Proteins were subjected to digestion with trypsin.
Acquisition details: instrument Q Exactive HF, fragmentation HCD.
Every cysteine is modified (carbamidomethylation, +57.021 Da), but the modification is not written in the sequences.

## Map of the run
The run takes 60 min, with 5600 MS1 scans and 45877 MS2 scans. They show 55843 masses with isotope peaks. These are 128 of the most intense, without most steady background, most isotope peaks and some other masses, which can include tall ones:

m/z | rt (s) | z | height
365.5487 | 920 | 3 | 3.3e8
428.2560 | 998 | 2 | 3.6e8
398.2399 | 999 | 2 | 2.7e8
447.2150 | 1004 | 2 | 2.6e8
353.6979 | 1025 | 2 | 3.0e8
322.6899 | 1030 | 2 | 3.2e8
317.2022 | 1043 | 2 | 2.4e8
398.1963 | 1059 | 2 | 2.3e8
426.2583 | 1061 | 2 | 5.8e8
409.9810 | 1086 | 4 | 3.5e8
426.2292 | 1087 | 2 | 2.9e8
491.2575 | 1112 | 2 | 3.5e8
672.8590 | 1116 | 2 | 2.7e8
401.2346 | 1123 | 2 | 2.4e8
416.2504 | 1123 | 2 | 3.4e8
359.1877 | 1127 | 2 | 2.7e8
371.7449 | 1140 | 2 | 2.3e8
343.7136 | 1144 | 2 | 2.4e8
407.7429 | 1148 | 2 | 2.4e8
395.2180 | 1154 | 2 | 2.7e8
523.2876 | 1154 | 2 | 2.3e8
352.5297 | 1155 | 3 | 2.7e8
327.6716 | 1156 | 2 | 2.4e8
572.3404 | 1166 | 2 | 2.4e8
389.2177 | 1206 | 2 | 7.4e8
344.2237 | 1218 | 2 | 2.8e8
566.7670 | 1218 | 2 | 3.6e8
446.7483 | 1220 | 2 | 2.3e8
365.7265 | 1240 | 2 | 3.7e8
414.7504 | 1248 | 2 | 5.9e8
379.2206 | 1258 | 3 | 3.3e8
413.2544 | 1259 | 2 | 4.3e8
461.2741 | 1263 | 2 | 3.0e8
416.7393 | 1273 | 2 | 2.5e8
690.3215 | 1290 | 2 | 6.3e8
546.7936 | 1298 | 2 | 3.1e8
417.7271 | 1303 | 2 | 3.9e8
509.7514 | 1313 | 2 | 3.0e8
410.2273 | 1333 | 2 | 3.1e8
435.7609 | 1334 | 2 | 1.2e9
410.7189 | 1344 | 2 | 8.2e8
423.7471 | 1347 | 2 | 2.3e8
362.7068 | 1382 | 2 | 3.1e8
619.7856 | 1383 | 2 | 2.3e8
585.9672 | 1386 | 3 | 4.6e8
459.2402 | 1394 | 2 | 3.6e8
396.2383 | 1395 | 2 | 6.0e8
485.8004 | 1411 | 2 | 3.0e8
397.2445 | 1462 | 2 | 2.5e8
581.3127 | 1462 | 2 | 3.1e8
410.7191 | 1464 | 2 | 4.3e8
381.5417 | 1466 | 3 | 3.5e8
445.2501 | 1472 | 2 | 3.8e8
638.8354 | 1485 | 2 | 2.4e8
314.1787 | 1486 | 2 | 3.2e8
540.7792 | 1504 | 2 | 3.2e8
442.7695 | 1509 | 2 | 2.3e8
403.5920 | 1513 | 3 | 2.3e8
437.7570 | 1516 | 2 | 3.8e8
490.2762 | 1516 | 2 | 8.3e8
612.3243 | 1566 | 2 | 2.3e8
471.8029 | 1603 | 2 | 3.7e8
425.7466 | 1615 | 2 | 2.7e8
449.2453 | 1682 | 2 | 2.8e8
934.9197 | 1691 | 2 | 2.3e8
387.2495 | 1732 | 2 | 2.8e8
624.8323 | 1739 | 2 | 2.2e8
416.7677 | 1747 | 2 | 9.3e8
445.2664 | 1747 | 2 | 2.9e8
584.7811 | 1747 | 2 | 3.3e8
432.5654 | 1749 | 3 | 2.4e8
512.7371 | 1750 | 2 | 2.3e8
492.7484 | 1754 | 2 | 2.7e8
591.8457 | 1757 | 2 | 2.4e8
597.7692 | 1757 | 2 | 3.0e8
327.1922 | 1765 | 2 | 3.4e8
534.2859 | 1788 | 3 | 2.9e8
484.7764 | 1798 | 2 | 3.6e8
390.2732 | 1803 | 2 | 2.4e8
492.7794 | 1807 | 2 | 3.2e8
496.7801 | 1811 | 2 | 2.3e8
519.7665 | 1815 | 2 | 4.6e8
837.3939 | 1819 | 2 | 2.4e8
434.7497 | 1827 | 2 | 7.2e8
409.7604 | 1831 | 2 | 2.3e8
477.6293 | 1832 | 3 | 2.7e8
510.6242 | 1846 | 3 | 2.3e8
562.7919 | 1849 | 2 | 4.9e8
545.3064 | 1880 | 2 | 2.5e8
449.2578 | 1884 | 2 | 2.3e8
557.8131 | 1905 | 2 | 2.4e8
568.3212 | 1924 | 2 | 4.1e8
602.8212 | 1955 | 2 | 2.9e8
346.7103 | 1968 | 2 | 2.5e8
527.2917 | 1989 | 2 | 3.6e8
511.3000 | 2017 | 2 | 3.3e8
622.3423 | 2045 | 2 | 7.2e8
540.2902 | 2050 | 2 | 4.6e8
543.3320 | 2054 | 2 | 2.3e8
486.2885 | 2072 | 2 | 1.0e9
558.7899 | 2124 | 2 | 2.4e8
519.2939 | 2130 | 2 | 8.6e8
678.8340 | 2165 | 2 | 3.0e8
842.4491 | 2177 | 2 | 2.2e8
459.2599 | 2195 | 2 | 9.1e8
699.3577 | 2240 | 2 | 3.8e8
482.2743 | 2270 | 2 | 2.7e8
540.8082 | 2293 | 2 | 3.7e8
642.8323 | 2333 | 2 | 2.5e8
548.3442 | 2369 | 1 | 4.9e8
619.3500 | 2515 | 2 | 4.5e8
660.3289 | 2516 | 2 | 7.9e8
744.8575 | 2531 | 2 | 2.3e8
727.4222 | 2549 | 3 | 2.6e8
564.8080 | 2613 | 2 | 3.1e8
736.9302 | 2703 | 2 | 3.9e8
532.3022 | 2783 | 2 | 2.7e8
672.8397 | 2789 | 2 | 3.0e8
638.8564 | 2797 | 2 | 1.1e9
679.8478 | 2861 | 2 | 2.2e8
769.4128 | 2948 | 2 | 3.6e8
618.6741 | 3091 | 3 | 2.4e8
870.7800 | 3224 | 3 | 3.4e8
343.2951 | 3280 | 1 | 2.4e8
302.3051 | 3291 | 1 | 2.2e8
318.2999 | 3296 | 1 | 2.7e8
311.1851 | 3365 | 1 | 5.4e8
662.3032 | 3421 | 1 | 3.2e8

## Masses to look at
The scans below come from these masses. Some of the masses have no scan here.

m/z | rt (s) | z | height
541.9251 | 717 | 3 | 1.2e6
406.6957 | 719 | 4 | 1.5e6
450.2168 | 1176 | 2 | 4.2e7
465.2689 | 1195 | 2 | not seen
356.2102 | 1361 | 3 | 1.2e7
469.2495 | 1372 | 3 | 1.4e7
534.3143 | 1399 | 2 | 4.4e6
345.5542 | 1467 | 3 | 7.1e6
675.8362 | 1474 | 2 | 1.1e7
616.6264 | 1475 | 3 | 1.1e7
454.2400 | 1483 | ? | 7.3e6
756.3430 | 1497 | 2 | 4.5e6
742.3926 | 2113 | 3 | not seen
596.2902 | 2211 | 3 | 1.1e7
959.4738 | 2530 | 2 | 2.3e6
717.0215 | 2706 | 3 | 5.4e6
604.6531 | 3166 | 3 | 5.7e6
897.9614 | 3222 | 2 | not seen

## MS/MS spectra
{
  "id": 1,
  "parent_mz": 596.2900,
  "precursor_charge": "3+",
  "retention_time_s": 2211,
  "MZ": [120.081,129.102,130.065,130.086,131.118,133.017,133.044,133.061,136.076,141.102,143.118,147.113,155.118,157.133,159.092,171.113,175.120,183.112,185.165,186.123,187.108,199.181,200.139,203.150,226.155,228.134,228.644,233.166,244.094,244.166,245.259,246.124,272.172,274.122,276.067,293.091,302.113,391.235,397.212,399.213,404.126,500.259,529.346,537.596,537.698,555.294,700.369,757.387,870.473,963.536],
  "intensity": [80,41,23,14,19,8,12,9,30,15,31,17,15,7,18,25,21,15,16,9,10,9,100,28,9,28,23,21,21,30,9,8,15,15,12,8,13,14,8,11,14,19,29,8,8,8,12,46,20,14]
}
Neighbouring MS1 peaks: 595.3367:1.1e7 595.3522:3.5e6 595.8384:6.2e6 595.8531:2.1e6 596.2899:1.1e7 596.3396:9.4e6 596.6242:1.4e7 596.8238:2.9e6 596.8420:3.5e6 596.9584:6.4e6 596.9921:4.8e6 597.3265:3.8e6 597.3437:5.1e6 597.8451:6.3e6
Fragment assignments: {"757.39": "y7", "175.12": "y1", "870.47": "y8", "500.26": "y4", "159.09": "imm(W)", "274.12": "b2", "700.37": "y6", "133.04": "imm(C(cam))", "399.21": "y3", "246.12": "a2"}
Proposed sequence: ICDQWDVLGSLTHSR (confidence 0.95)

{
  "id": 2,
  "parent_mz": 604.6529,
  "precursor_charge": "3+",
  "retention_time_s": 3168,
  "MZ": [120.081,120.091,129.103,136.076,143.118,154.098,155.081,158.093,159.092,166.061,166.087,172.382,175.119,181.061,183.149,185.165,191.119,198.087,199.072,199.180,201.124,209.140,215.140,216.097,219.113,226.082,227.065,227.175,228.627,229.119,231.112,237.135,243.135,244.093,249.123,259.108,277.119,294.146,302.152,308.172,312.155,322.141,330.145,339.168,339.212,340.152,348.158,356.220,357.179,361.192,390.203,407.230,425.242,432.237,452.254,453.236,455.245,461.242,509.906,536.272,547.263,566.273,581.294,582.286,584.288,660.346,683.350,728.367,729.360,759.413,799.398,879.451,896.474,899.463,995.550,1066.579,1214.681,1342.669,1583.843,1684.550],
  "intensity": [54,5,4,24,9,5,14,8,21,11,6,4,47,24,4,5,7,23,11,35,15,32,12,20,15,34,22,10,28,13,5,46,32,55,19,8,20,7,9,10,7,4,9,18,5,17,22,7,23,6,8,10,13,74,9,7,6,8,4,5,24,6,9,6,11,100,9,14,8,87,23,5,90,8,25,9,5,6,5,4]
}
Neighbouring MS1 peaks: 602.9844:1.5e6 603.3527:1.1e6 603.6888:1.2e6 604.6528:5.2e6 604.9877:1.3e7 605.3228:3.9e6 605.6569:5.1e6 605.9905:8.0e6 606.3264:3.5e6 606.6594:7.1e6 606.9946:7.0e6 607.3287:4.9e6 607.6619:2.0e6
Fragment assignments: {"660.35": "y5", "896.47": "y7", "759.41": "y6", "432.24": "y3", "244.09": "b2", "120.08": "imm(F)", "175.12": "y1", "237.14": "internal-VH", "199.18": "internal-LI-CO", "226.08": "b2-H2O", "209.14": "internal-VH-CO", "243.14": "internal-IE", "995.55": "y8", "547.26": "y4", "799.40": "b7-H2O", "357.18": "b3", "227.07": "b2-NH3", "348.16": "internal-EFA", "159.09": "imm(W)", "216.10": "a2", "277.12": "internal-EF", "249.12": "internal-EF-CO", "339.17": "b3-H2O", "340.15": "b3-NH3", "219.11": "internal-FA", "201.12": "internal-DL-CO", "728.37": "b6-H2O", "229.12": "internal-DL", "215.14": "internal-IE-CO", "227.18": "internal-LI", "308.17": "internal-AVH", "452.25": "b4-H2O", "330.15": "internal-EFA-H2O", "581.29": "b5-H2O", "1066.58": "y9", "259.11": "internal-EF-H2O", "899.46": "b8-NH3", "158.09": "y1-NH3", "461.24": "internal-IEFA", "390.20": "internal-IEF", "356.22": "internal-LIE", "191.12": "internal-FA-CO", "453.24": "b4-NH3", "879.45": "y7-NH3"}
Proposed sequence: QDLIEFAVHVLDAWR (confidence 0.99)

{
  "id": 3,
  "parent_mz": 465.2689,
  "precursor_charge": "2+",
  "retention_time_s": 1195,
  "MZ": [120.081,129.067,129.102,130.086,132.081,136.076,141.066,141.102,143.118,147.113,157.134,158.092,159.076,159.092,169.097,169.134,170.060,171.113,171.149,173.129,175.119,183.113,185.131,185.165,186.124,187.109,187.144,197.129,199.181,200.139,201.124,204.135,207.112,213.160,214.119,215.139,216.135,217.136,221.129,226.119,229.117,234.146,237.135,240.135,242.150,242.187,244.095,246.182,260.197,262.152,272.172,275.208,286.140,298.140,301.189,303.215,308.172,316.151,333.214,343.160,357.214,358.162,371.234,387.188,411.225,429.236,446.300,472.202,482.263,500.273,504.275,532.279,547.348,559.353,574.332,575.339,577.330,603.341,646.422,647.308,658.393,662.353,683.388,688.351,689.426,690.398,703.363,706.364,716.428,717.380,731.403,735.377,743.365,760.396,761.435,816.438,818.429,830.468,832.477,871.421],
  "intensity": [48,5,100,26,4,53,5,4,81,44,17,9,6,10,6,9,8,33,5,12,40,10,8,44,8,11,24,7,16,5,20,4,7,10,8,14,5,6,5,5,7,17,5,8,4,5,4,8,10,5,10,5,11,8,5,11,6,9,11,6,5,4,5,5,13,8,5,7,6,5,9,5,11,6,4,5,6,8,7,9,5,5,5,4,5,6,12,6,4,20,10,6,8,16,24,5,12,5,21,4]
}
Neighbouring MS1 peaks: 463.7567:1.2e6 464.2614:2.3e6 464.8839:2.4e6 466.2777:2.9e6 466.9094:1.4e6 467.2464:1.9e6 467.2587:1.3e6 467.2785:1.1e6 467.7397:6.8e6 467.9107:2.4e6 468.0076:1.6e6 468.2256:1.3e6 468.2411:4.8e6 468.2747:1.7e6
Fragment assignments: {"129.10": "y1-H2O", "185.17": "a2", "147.11": "y1", "130.09": "y1-NH3", "717.38": "y6", "213.16": "b2", "504.28": "y4", "246.18": "y2", "603.34": "y5", "830.47": "y7", "357.21": "y3-H2O"}
Proposed sequence: VINVEEVK (confidence 0.85) / another sequence or form (confidence 0.15)

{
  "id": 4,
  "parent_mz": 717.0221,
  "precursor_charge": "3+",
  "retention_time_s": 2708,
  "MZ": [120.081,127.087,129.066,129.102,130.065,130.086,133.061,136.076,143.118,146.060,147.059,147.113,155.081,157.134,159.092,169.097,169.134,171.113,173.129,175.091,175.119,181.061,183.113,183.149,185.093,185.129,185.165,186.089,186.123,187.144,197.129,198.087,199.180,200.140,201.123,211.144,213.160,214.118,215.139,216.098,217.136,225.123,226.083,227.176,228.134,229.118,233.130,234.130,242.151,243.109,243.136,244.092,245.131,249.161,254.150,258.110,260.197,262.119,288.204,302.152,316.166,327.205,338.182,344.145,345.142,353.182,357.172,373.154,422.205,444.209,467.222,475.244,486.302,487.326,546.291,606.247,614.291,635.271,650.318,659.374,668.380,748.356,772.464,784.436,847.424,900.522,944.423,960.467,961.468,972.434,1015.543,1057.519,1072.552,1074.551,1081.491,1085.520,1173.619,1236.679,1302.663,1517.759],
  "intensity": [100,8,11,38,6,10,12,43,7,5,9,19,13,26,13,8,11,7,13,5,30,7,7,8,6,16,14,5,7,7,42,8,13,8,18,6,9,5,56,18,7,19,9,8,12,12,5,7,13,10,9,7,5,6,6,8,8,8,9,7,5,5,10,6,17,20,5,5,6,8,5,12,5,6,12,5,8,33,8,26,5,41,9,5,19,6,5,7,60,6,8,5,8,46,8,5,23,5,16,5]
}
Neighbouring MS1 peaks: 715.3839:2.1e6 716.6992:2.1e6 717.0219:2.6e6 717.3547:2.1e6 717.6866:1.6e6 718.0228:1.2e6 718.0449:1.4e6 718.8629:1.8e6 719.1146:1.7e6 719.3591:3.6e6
Fragment assignments: {"120.08": "imm(F)", "961.47": "y7", "215.14": "a2", "1074.55": "y8", "136.08": "imm(Y)", "748.36": "y5", "635.27": "y4", "175.12": "y1", "1173.62": "y9", "353.18": "b3-H2O", "847.42": "y6", "225.12": "b2-H2O", "201.12": "internal-EV-CO", "216.10": "internal-SQ", "345.14": "internal-SQE", "1302.66": "y10", "185.17": "internal-VI-CO", "242.15": "internal-LQ", "228.13": "internal-IN", "475.24": "y3", "229.12": "internal-EV", "243.11": "internal-QN", "338.18": "y2", "213.16": "internal-VI", "243.14": "b2", "258.11": "internal-QE", "262.12": "internal-NF", "200.14": "internal-IN-CO", "614.29": "b5-H2O", "198.09": "internal-SQ-H2O", "444.21": "internal-SQEV", "186.12": "internal-NV-CO", "327.21": "internal-VIN", "1057.52": "y8-NH3", "214.12": "internal-NV", "1517.76": "y12", "467.22": "b4-H2O"}
Proposed sequence: ELQNFSQEVINVICHYR (confidence 0.99)

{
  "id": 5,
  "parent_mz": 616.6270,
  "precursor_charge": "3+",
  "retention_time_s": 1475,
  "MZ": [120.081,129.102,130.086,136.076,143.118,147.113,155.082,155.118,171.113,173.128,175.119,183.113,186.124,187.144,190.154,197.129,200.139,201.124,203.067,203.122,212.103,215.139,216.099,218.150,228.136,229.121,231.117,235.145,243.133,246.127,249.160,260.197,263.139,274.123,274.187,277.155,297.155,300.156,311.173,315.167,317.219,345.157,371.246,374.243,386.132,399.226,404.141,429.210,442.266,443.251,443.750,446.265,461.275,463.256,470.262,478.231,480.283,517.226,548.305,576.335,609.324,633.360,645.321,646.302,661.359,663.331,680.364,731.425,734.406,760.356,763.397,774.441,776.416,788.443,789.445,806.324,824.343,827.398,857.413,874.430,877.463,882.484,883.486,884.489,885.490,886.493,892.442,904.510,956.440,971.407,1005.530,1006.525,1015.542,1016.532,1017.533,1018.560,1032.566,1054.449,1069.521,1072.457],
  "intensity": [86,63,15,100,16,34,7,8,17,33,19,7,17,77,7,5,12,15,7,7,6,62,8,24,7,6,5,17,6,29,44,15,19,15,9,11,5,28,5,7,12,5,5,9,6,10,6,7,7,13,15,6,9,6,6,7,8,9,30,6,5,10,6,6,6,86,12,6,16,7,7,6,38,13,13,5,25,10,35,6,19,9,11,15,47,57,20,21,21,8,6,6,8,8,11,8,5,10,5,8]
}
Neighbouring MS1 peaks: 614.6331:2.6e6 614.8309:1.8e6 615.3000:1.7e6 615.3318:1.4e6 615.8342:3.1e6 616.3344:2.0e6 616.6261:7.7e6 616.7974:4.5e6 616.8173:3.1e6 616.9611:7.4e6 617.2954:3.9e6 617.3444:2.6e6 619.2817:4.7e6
Fragment assignments: {"136.08": "imm(Y)", "120.08": "imm(F)", "663.33": "y6", "129.10": "y1-H2O", "776.42": "y7", "147.11": "y1", "548.31": "y5", "824.34": "b8", "877.46": "y8", "186.12": "b2", "130.09": "y1-NH3", "260.20": "y2", "1054.45": "b10-H2O", "374.24": "y3", "461.28": "y4", "971.41": "b9", "1072.46": "b10", "315.17": "b3", "478.23": "b4", "1006.53": "y9-H2O", "404.14": "internal-DSSN", "646.30": "y6-NH3", "645.32": "y6-H2O", "297.16": "b3-H2O", "806.32": "b8-H2O"}
Proposed sequence: GKEYGSSDFTIDSSNLK (confidence 0.99)
Probably mixed in: YLEM[Oxidation]AEGYIK, 2+, precursor 616.80. Ions: b2 277.16, y4 480.28, y5 609.32, y6 680.36, y7 827.40, y8 956.44, y9 1069.52

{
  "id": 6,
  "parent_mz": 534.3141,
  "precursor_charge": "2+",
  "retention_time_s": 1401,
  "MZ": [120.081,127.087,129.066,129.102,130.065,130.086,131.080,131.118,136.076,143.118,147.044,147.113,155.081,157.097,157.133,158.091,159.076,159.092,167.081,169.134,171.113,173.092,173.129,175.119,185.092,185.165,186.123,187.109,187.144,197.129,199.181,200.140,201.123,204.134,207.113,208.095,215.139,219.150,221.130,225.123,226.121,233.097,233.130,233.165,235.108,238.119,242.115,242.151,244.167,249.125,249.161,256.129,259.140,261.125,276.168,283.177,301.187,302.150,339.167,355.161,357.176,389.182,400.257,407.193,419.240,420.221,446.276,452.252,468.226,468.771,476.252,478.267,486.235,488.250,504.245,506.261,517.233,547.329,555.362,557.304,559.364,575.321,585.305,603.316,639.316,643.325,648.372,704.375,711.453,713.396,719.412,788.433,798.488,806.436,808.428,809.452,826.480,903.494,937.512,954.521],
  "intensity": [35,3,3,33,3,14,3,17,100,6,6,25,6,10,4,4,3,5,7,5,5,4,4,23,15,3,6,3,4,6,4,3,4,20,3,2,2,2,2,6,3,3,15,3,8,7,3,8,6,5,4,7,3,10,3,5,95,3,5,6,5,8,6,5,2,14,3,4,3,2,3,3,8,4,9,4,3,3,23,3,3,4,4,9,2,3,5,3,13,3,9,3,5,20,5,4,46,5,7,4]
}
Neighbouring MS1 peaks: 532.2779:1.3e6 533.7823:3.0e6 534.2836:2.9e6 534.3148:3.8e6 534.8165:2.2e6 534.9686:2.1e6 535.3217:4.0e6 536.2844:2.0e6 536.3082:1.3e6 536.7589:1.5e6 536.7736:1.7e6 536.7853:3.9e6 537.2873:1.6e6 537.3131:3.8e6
Fragment assignments: no assignments
Proposed sequence: no reliable match

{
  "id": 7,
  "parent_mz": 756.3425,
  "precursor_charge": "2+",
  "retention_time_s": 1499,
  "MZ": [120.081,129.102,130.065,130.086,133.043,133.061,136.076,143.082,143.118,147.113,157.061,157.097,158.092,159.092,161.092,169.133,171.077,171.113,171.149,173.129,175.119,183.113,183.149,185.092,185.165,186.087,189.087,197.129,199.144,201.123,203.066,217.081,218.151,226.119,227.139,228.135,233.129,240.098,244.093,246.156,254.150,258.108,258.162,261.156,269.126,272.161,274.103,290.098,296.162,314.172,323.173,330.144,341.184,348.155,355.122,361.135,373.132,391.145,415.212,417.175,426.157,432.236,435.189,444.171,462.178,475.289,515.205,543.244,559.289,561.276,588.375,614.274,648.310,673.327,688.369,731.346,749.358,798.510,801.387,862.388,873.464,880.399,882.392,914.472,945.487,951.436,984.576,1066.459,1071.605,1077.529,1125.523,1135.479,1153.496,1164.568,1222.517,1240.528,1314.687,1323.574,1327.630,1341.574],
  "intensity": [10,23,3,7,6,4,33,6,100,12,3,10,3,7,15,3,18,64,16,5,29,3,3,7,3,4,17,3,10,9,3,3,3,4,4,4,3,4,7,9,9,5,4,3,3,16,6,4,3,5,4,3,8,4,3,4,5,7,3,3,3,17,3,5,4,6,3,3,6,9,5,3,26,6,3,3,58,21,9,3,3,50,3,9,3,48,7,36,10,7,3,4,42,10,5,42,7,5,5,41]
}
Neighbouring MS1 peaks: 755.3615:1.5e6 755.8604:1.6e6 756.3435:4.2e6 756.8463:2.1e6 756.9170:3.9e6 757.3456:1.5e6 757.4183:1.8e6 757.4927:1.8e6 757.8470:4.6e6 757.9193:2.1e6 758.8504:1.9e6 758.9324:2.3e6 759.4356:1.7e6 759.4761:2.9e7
Fragment assignments: {"143.12": "a2", "171.11": "b2", "749.36": "y6", "880.40": "y7", "951.44": "y8", "1153.50": "y10", "1240.53": "y11", "1341.57": "y12", "1066.46": "y9", "175.12": "y1", "648.31": "y5", "171.08": "internal-TS-H2O", "189.09": "internal-TS", "432.24": "y3", "272.16": "b3", "161.09": "internal-TS-CO", "201.12": "internal-VT", "561.28": "y4", "254.15": "b3-H2O", "246.16": "y2", "341.18": "b4-H2O", "391.15": "internal-TSSD", "159.09": "imm(W)", "274.10": "internal-SDA", "173.13": "internal-VT-CO", "1222.52": "y11-H2O", "1323.57": "y12-H2O", "290.10": "internal-SSD", "361.14": "internal-SSDA", "1135.48": "y10-H2O", "415.21": "y3-NH3", "543.24": "b6-H2O", "183.11": "internal-VT-H2O", "862.39": "y7-H2O", "731.35": "y6-H2O", "203.07": "internal-SD", "217.08": "internal-SE", "614.27": "b7-H2O", "158.09": "y1-NH3"}
Proposed sequence: AVTSSDAMTSEWAR (confidence 0.99)

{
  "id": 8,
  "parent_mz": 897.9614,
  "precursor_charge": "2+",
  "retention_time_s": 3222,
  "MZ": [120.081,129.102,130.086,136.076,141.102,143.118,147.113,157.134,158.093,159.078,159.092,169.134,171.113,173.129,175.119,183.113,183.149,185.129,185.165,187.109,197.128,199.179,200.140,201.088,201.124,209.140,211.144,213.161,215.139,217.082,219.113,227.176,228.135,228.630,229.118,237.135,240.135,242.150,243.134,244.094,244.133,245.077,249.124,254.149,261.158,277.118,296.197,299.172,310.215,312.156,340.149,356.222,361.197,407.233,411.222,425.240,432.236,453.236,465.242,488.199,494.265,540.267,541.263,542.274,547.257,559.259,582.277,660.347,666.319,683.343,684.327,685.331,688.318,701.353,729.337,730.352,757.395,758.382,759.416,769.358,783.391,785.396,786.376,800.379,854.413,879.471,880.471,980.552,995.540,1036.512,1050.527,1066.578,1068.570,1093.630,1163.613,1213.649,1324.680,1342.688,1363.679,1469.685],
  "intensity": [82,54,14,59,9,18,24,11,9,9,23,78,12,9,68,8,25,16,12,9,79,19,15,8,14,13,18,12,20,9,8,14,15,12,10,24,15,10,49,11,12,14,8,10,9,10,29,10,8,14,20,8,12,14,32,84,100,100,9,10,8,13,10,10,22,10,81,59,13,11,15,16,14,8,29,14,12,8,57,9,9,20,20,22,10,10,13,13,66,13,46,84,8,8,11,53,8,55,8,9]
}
Against scan 2, the neutral mass is about 17.03 Da lighter. The peaks in common include scan 2's y1, y3, y4, y5, y6, y8 and y9. Shifted by that mass: that scan's b3 to 340.15.
Fragment assignments: {"432.24": "y3", "453.24": "b4", "1066.58": "y9", "425.24": "a4", "120.08": "imm(F)", "582.28": "b5", "175.12": "y1", "995.54": "y8", "660.35": "y5", "759.42": "y6", "1342.69": "y11", "1213.65": "y10", "243.13": "internal-IE", "729.34": "b6", "237.14": "internal-VH", "159.09": "imm(W)", "547.26": "y4", "800.38": "b7", "215.14": "internal-IE-CO", "340.15": "b3", "199.18": "internal-LI-CO", "143.12": "internal-AV-CO", "312.16": "a3", "227.18": "internal-LI", "201.12": "internal-DL-CO", "209.14": "internal-VH-CO", "1036.51": "b9", "213.16": "internal-VL", "361.20": "y2", "171.11": "internal-AV", "185.17": "internal-VL-CO", "277.12": "internal-EF", "229.12": "internal-DL", "158.09": "y1-NH3", "465.24": "internal-HVLD", "219.11": "internal-FA", "1324.68": "y11-H2O", "249.12": "internal-EF-CO", "1363.68": "b12", "701.35": "a6"}
Proposed sequence: [Gln->pyro-Glu]-QDLIEFAVHVLDAWR (confidence 0.99)

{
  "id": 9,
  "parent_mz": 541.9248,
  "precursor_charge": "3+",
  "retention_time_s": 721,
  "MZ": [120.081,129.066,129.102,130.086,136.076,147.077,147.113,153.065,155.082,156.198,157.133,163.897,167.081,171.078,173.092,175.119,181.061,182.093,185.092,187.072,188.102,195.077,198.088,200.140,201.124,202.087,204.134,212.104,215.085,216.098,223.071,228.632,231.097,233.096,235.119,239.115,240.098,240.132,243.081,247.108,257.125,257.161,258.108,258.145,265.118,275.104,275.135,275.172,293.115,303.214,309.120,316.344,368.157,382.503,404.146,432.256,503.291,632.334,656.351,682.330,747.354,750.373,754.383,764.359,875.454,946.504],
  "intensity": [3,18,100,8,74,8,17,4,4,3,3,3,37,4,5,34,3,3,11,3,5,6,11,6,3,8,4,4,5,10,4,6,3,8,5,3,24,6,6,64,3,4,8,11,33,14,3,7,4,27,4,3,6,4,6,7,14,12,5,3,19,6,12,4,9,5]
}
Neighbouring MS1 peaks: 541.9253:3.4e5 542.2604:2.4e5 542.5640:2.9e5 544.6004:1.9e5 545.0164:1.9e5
Fragment assignments: {"136.08": "imm(Y)", "175.12": "y1", "265.12": "a2", "303.21": "y2", "747.35": "y6", "503.29": "y4", "275.10": "b2-H2O", "632.33": "y5", "875.45": "y7", "432.26": "y3", "404.15": "b3-H2O", "946.50": "y8", "293.12": "b2"}
Proposed sequence: EYEQQAKDEAEKR (confidence 0.99)

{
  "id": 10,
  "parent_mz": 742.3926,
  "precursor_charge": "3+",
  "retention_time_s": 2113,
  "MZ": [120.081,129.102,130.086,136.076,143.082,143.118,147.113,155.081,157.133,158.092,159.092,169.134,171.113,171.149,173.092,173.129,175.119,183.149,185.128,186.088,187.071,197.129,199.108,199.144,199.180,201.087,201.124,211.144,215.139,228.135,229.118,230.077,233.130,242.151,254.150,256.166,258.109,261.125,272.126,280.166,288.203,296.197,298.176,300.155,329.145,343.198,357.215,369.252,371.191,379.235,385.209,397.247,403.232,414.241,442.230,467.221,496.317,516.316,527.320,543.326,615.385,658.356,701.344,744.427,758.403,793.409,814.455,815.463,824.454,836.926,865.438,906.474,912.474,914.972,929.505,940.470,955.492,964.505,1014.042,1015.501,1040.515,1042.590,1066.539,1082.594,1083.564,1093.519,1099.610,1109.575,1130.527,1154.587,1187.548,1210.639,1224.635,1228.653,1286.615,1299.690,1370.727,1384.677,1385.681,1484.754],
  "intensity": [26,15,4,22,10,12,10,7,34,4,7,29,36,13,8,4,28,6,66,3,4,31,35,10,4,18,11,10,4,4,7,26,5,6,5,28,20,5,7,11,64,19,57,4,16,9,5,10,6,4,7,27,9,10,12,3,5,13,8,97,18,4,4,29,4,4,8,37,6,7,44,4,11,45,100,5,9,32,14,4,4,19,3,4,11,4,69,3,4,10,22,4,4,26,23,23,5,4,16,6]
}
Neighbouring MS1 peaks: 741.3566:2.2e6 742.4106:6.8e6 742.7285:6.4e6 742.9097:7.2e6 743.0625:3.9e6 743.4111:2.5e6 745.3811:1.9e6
Fragment assignments: {"543.33": "y5", "298.18": "b3", "914.97": "y17²⁺", "865.44": "y16²⁺", "171.11": "a2", "199.11": "b2", "964.51": "y18²⁺", "256.17": "internal-VVG", "175.12": "y1", "397.25": "b4", "296.20": "internal-PVV", "1014.04": "y19²⁺", "280.17": "b3-H2O", "369.25": "a4", "343.20": "internal-VVGS", "955.49": "y18-H2O²⁺", "814.46": "y7", "836.93": "y15²⁺", "496.32": "b5", "379.24": "b4-H2O", "793.41": "y14²⁺", "1224.64": "y11-NH3", "1384.68": "y12-NH3", "158.09": "y1-NH3", "701.34": "y12²⁺", "658.36": "y6", "1040.52": "y9-NH3"}
Proposed sequence: TPVVVGSALCALQDRDPTLGR (confidence 0.99)

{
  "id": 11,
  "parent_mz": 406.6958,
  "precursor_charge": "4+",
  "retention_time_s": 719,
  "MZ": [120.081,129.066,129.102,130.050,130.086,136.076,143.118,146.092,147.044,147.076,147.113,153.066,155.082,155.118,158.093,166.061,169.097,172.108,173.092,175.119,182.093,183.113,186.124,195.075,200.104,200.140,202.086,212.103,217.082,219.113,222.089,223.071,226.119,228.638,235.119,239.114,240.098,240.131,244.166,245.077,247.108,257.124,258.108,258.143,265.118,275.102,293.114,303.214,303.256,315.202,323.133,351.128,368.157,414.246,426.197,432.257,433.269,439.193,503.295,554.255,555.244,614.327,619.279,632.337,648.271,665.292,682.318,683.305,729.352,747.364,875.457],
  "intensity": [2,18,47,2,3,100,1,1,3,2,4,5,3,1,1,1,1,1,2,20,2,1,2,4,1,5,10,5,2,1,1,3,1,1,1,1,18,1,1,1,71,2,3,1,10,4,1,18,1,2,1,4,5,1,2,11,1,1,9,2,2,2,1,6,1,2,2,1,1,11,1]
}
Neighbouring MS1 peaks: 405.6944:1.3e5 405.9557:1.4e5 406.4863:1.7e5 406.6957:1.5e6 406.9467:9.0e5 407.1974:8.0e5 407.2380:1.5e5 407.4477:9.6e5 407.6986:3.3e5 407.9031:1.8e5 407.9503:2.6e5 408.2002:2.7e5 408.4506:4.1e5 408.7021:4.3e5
The same neutral mass as scan 9, in a different charge state and at about the same time. The peaks in common include that scan's b2, y1, y2, y3, y4, y5, y6 and y7.
Fragment assignments: {"136.08": "imm(Y)", "175.12": "y1", "240.10": "internal-EQ-H2O", "303.21": "y2", "747.36": "y6", "432.26": "y3", "265.12": "a2", "503.30": "y4", "632.34": "y5", "200.14": "internal-AK", "275.10": "b2-H2O", "258.11": "internal-EQ", "614.33": "y5-H2O", "257.12": "internal-QQ", "217.08": "internal-DE-CO", "414.25": "y3-H2O", "875.46": "y7", "245.08": "internal-DE", "172.11": "internal-QA-CO", "158.09": "y1-NH3", "258.14": "internal-EK", "293.11": "b2", "729.35": "y6-H2O", "200.10": "internal-QA"}
Proposed sequence: EYEQQAKDEAEKR (confidence 0.99)

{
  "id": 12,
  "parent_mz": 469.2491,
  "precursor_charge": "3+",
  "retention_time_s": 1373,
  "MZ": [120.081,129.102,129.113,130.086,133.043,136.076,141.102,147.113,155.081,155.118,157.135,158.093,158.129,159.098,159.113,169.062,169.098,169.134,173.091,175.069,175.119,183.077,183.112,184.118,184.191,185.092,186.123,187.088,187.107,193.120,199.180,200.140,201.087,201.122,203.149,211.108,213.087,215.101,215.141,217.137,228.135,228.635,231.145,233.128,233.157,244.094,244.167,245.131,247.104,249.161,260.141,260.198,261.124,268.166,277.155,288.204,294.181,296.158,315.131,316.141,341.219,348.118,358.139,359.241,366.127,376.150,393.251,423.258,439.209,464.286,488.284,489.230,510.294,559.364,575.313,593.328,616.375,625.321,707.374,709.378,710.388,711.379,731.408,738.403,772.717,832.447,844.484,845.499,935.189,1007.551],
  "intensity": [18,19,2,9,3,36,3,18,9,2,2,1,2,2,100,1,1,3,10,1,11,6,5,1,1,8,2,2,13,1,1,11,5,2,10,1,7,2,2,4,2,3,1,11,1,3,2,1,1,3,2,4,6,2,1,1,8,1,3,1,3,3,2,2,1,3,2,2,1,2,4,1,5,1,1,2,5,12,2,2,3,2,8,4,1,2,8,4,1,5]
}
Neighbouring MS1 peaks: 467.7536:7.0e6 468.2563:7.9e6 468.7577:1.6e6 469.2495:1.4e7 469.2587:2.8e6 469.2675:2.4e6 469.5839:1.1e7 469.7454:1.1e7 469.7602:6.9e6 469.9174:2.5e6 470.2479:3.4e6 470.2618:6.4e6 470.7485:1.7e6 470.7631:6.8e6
Fragment assignments: {"159.11": "a2", "136.08": "imm(Y)", "187.11": "b2", "175.12": "y1", "731.41": "y6", "844.48": "y7", "616.38": "y5", "1007.55": "y8", "488.28": "y4", "376.15": "internal-DPY", "359.24": "y3", "129.11": "imm(R)", "158.09": "y1-NH3", "169.10": "b2-H2O", "489.23": "internal-DPYL", "288.20": "y2"}
Proposed sequence: SVDPYLDKEALR (confidence 0.98)

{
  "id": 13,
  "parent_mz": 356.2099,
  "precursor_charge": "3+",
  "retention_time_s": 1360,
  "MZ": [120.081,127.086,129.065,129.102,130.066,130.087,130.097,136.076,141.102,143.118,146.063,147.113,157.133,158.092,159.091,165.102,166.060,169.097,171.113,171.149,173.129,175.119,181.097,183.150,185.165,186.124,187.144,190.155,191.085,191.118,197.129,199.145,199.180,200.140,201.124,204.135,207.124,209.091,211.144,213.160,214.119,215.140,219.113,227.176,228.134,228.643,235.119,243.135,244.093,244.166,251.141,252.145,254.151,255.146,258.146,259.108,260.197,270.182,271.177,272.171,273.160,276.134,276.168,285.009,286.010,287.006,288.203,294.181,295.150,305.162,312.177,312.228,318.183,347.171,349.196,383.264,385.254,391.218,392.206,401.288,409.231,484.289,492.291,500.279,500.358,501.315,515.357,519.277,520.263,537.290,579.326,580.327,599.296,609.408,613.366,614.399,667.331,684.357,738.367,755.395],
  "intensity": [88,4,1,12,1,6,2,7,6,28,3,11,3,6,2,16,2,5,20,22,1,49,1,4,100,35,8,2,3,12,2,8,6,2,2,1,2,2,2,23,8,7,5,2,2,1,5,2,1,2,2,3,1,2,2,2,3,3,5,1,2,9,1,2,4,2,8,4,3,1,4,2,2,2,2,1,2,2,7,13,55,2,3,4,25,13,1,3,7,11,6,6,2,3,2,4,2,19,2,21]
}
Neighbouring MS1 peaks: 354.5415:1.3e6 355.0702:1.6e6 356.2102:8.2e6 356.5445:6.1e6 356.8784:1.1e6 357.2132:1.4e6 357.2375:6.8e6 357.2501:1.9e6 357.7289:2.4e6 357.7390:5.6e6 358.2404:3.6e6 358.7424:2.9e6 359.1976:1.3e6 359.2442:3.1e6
Fragment assignments: {"185.17": "a2", "120.08": "imm(F)", "409.23": "y3", "175.12": "y1", "143.12": "internal-VA-CO", "213.16": "b2", "171.15": "internal-VV-CO", "755.40": "y6", "171.11": "internal-VA", "684.36": "y5", "191.12": "internal-AF-CO", "537.29": "y4", "276.13": "internal-FQ", "199.15": "internal-VV", "392.21": "y3-NH3", "520.26": "y4-NH3", "158.09": "y1-NH3", "219.11": "internal-AF", "235.12": "internal-PH", "312.18": "y2", "295.15": "y2-NH3", "519.28": "y4-H2O", "270.18": "internal-VVA", "312.23": "b3", "738.37": "y6-NH3", "667.33": "y5-NH3", "347.17": "internal-AFQ", "207.12": "internal-PH-CO", "391.22": "y3-H2O", "318.18": "internal-VAF", "383.26": "b4"}
Proposed sequence: LVVAFQPHR (confidence 0.99)

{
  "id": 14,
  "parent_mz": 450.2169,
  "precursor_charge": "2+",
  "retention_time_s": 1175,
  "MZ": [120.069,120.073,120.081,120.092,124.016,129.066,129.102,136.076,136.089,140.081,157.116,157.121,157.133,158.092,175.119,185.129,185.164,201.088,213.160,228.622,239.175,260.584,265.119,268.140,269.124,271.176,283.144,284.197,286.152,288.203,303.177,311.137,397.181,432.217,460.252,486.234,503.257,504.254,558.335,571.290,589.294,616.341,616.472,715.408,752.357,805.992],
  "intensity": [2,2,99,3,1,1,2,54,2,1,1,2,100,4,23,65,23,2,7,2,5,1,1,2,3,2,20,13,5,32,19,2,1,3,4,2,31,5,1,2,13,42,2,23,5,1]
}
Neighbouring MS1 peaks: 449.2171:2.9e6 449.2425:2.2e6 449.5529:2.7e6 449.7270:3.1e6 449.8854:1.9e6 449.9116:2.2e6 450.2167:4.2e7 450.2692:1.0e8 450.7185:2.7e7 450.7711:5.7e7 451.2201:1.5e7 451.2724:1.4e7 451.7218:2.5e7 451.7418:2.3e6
Fragment assignments: {"120.08": "imm(F)", "136.08": "imm(Y)", "288.20": "y2", "175.12": "y1", "283.14": "a2", "589.29": "y5", "752.36": "y6", "460.25": "y4", "158.09": "y1-NH3", "311.14": "b2", "271.18": "y2-NH3"}
Proposed sequence: FYEGDIR (confidence 0.85) / another sequence or form (confidence 0.15)

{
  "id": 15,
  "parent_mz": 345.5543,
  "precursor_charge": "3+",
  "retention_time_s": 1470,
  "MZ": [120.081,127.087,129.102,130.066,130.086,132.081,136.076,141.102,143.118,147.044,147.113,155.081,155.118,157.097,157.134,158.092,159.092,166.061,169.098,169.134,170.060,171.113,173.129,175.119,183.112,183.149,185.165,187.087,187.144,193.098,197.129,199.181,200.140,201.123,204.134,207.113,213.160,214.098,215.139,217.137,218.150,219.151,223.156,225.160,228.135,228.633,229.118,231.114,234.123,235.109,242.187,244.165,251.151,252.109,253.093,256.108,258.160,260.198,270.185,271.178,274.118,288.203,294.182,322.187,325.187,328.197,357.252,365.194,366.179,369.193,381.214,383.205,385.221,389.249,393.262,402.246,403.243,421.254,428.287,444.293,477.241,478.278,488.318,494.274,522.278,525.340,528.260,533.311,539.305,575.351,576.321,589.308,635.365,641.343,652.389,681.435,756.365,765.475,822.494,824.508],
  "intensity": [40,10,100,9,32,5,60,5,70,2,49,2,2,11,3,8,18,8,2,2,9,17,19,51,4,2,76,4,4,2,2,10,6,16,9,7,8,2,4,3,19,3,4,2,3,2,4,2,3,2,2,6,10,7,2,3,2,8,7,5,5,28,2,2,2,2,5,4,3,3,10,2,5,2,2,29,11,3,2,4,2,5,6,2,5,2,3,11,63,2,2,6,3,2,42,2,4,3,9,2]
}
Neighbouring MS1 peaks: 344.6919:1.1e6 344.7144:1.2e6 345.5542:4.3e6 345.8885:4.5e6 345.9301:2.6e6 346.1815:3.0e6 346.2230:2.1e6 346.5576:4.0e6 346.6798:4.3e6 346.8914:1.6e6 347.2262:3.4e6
Fragment assignments: {"185.17": "a2", "539.31": "y4", "175.12": "y1", "652.39": "y5", "402.25": "y3", "288.20": "y2", "822.49": "y7", "158.09": "y1-NH3", "213.16": "b2", "270.19": "b3", "522.28": "y4-NH3", "385.22": "y3-NH3", "478.28": "internal-IIHN", "271.18": "y2-NH3", "365.19": "internal-IHN", "765.48": "y6", "421.25": "internal-GIIH", "635.37": "y5-NH3", "242.19": "a3"}
Proposed sequence: LVGIIHNLR (confidence 0.99)
Probably mixed in: LDHKFDLMYAK, 4+, precursor 345.93. Ions: y1 147.11, y2 218.15, b2 229.12, b3 366.18, y3 381.21, b4 494.27, b5 641.34, b6 756.37

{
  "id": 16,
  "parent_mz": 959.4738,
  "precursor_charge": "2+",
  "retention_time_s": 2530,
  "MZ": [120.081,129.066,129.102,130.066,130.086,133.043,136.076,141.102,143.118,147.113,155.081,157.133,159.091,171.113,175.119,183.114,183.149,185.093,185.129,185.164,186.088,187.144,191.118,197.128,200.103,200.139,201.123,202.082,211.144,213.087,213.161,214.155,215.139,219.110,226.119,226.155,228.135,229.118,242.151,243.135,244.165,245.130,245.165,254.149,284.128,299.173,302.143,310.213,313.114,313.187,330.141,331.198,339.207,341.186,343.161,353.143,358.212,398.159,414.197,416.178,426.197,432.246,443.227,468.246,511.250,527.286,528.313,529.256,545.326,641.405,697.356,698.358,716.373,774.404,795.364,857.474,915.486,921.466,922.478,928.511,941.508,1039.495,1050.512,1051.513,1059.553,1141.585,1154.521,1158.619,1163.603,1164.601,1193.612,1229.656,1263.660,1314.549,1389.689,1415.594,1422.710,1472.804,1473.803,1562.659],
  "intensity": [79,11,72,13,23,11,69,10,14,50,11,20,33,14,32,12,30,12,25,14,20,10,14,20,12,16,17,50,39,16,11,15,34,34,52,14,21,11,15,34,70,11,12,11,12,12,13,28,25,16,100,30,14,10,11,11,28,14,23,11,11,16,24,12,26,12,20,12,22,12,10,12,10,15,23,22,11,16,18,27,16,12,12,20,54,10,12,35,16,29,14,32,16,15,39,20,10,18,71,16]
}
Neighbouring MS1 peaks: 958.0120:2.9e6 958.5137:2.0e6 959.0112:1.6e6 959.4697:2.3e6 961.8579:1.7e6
Fragment assignments: {"129.10": "y1-H2O", "244.17": "y2", "1059.55": "y10", "147.11": "y1", "1389.69": "y13", "1158.62": "y11", "1229.66": "y12", "358.21": "y3", "928.51": "y9", "511.25": "b5-H2O", "130.09": "y1-NH3", "857.47": "y8", "528.31": "y5", "213.09": "b2-H2O", "226.16": "y2-H2O", "299.17": "internal-ANL", "641.41": "y6", "284.13": "b3-H2O", "133.04": "imm(C(cam))", "416.18": "b4", "341.19": "y3-NH3", "1141.59": "y11-NH3"}
Proposed sequence: ETANLCAVMASELGLNPK (confidence 0.99)
Probably mixed in: SNQLPLVIEFTEQTAPK, 2+, precursor 958.01. Ions: b2 202.08, b3 330.14, b4 443.23, y7 774.40, y8 921.47, y9 1050.51, y10 1163.60, y13 1472.80

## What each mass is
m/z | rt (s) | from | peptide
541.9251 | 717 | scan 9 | EYEQQAKDEAEKR
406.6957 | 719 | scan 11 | EYEQQAKDEAEKR
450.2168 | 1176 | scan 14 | FYEGDIR
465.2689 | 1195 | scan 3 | VINVEEVK
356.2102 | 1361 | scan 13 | LVVAFQPHR
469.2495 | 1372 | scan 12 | SVDPYLDKEALR
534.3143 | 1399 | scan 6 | not assigned
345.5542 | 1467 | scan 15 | LVGIIHNLR
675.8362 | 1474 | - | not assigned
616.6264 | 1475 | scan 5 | GKEYGSSDFTIDSSNLK
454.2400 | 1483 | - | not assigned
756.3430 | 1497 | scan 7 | AVTSSDAMTSEWAR
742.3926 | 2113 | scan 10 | TPVVVGSALCALQDRDPTLGR
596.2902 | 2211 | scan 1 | ICDQWDVLGSLTHSR
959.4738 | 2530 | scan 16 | ETANLCAVMASELGLNPK
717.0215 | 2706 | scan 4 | ELQNFSQEVINVICHYR
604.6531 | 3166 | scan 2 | QDLIEFAVHVLDAWR
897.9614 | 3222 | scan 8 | [Gln->pyro-Glu]-QDLIEFAVHVLDAWR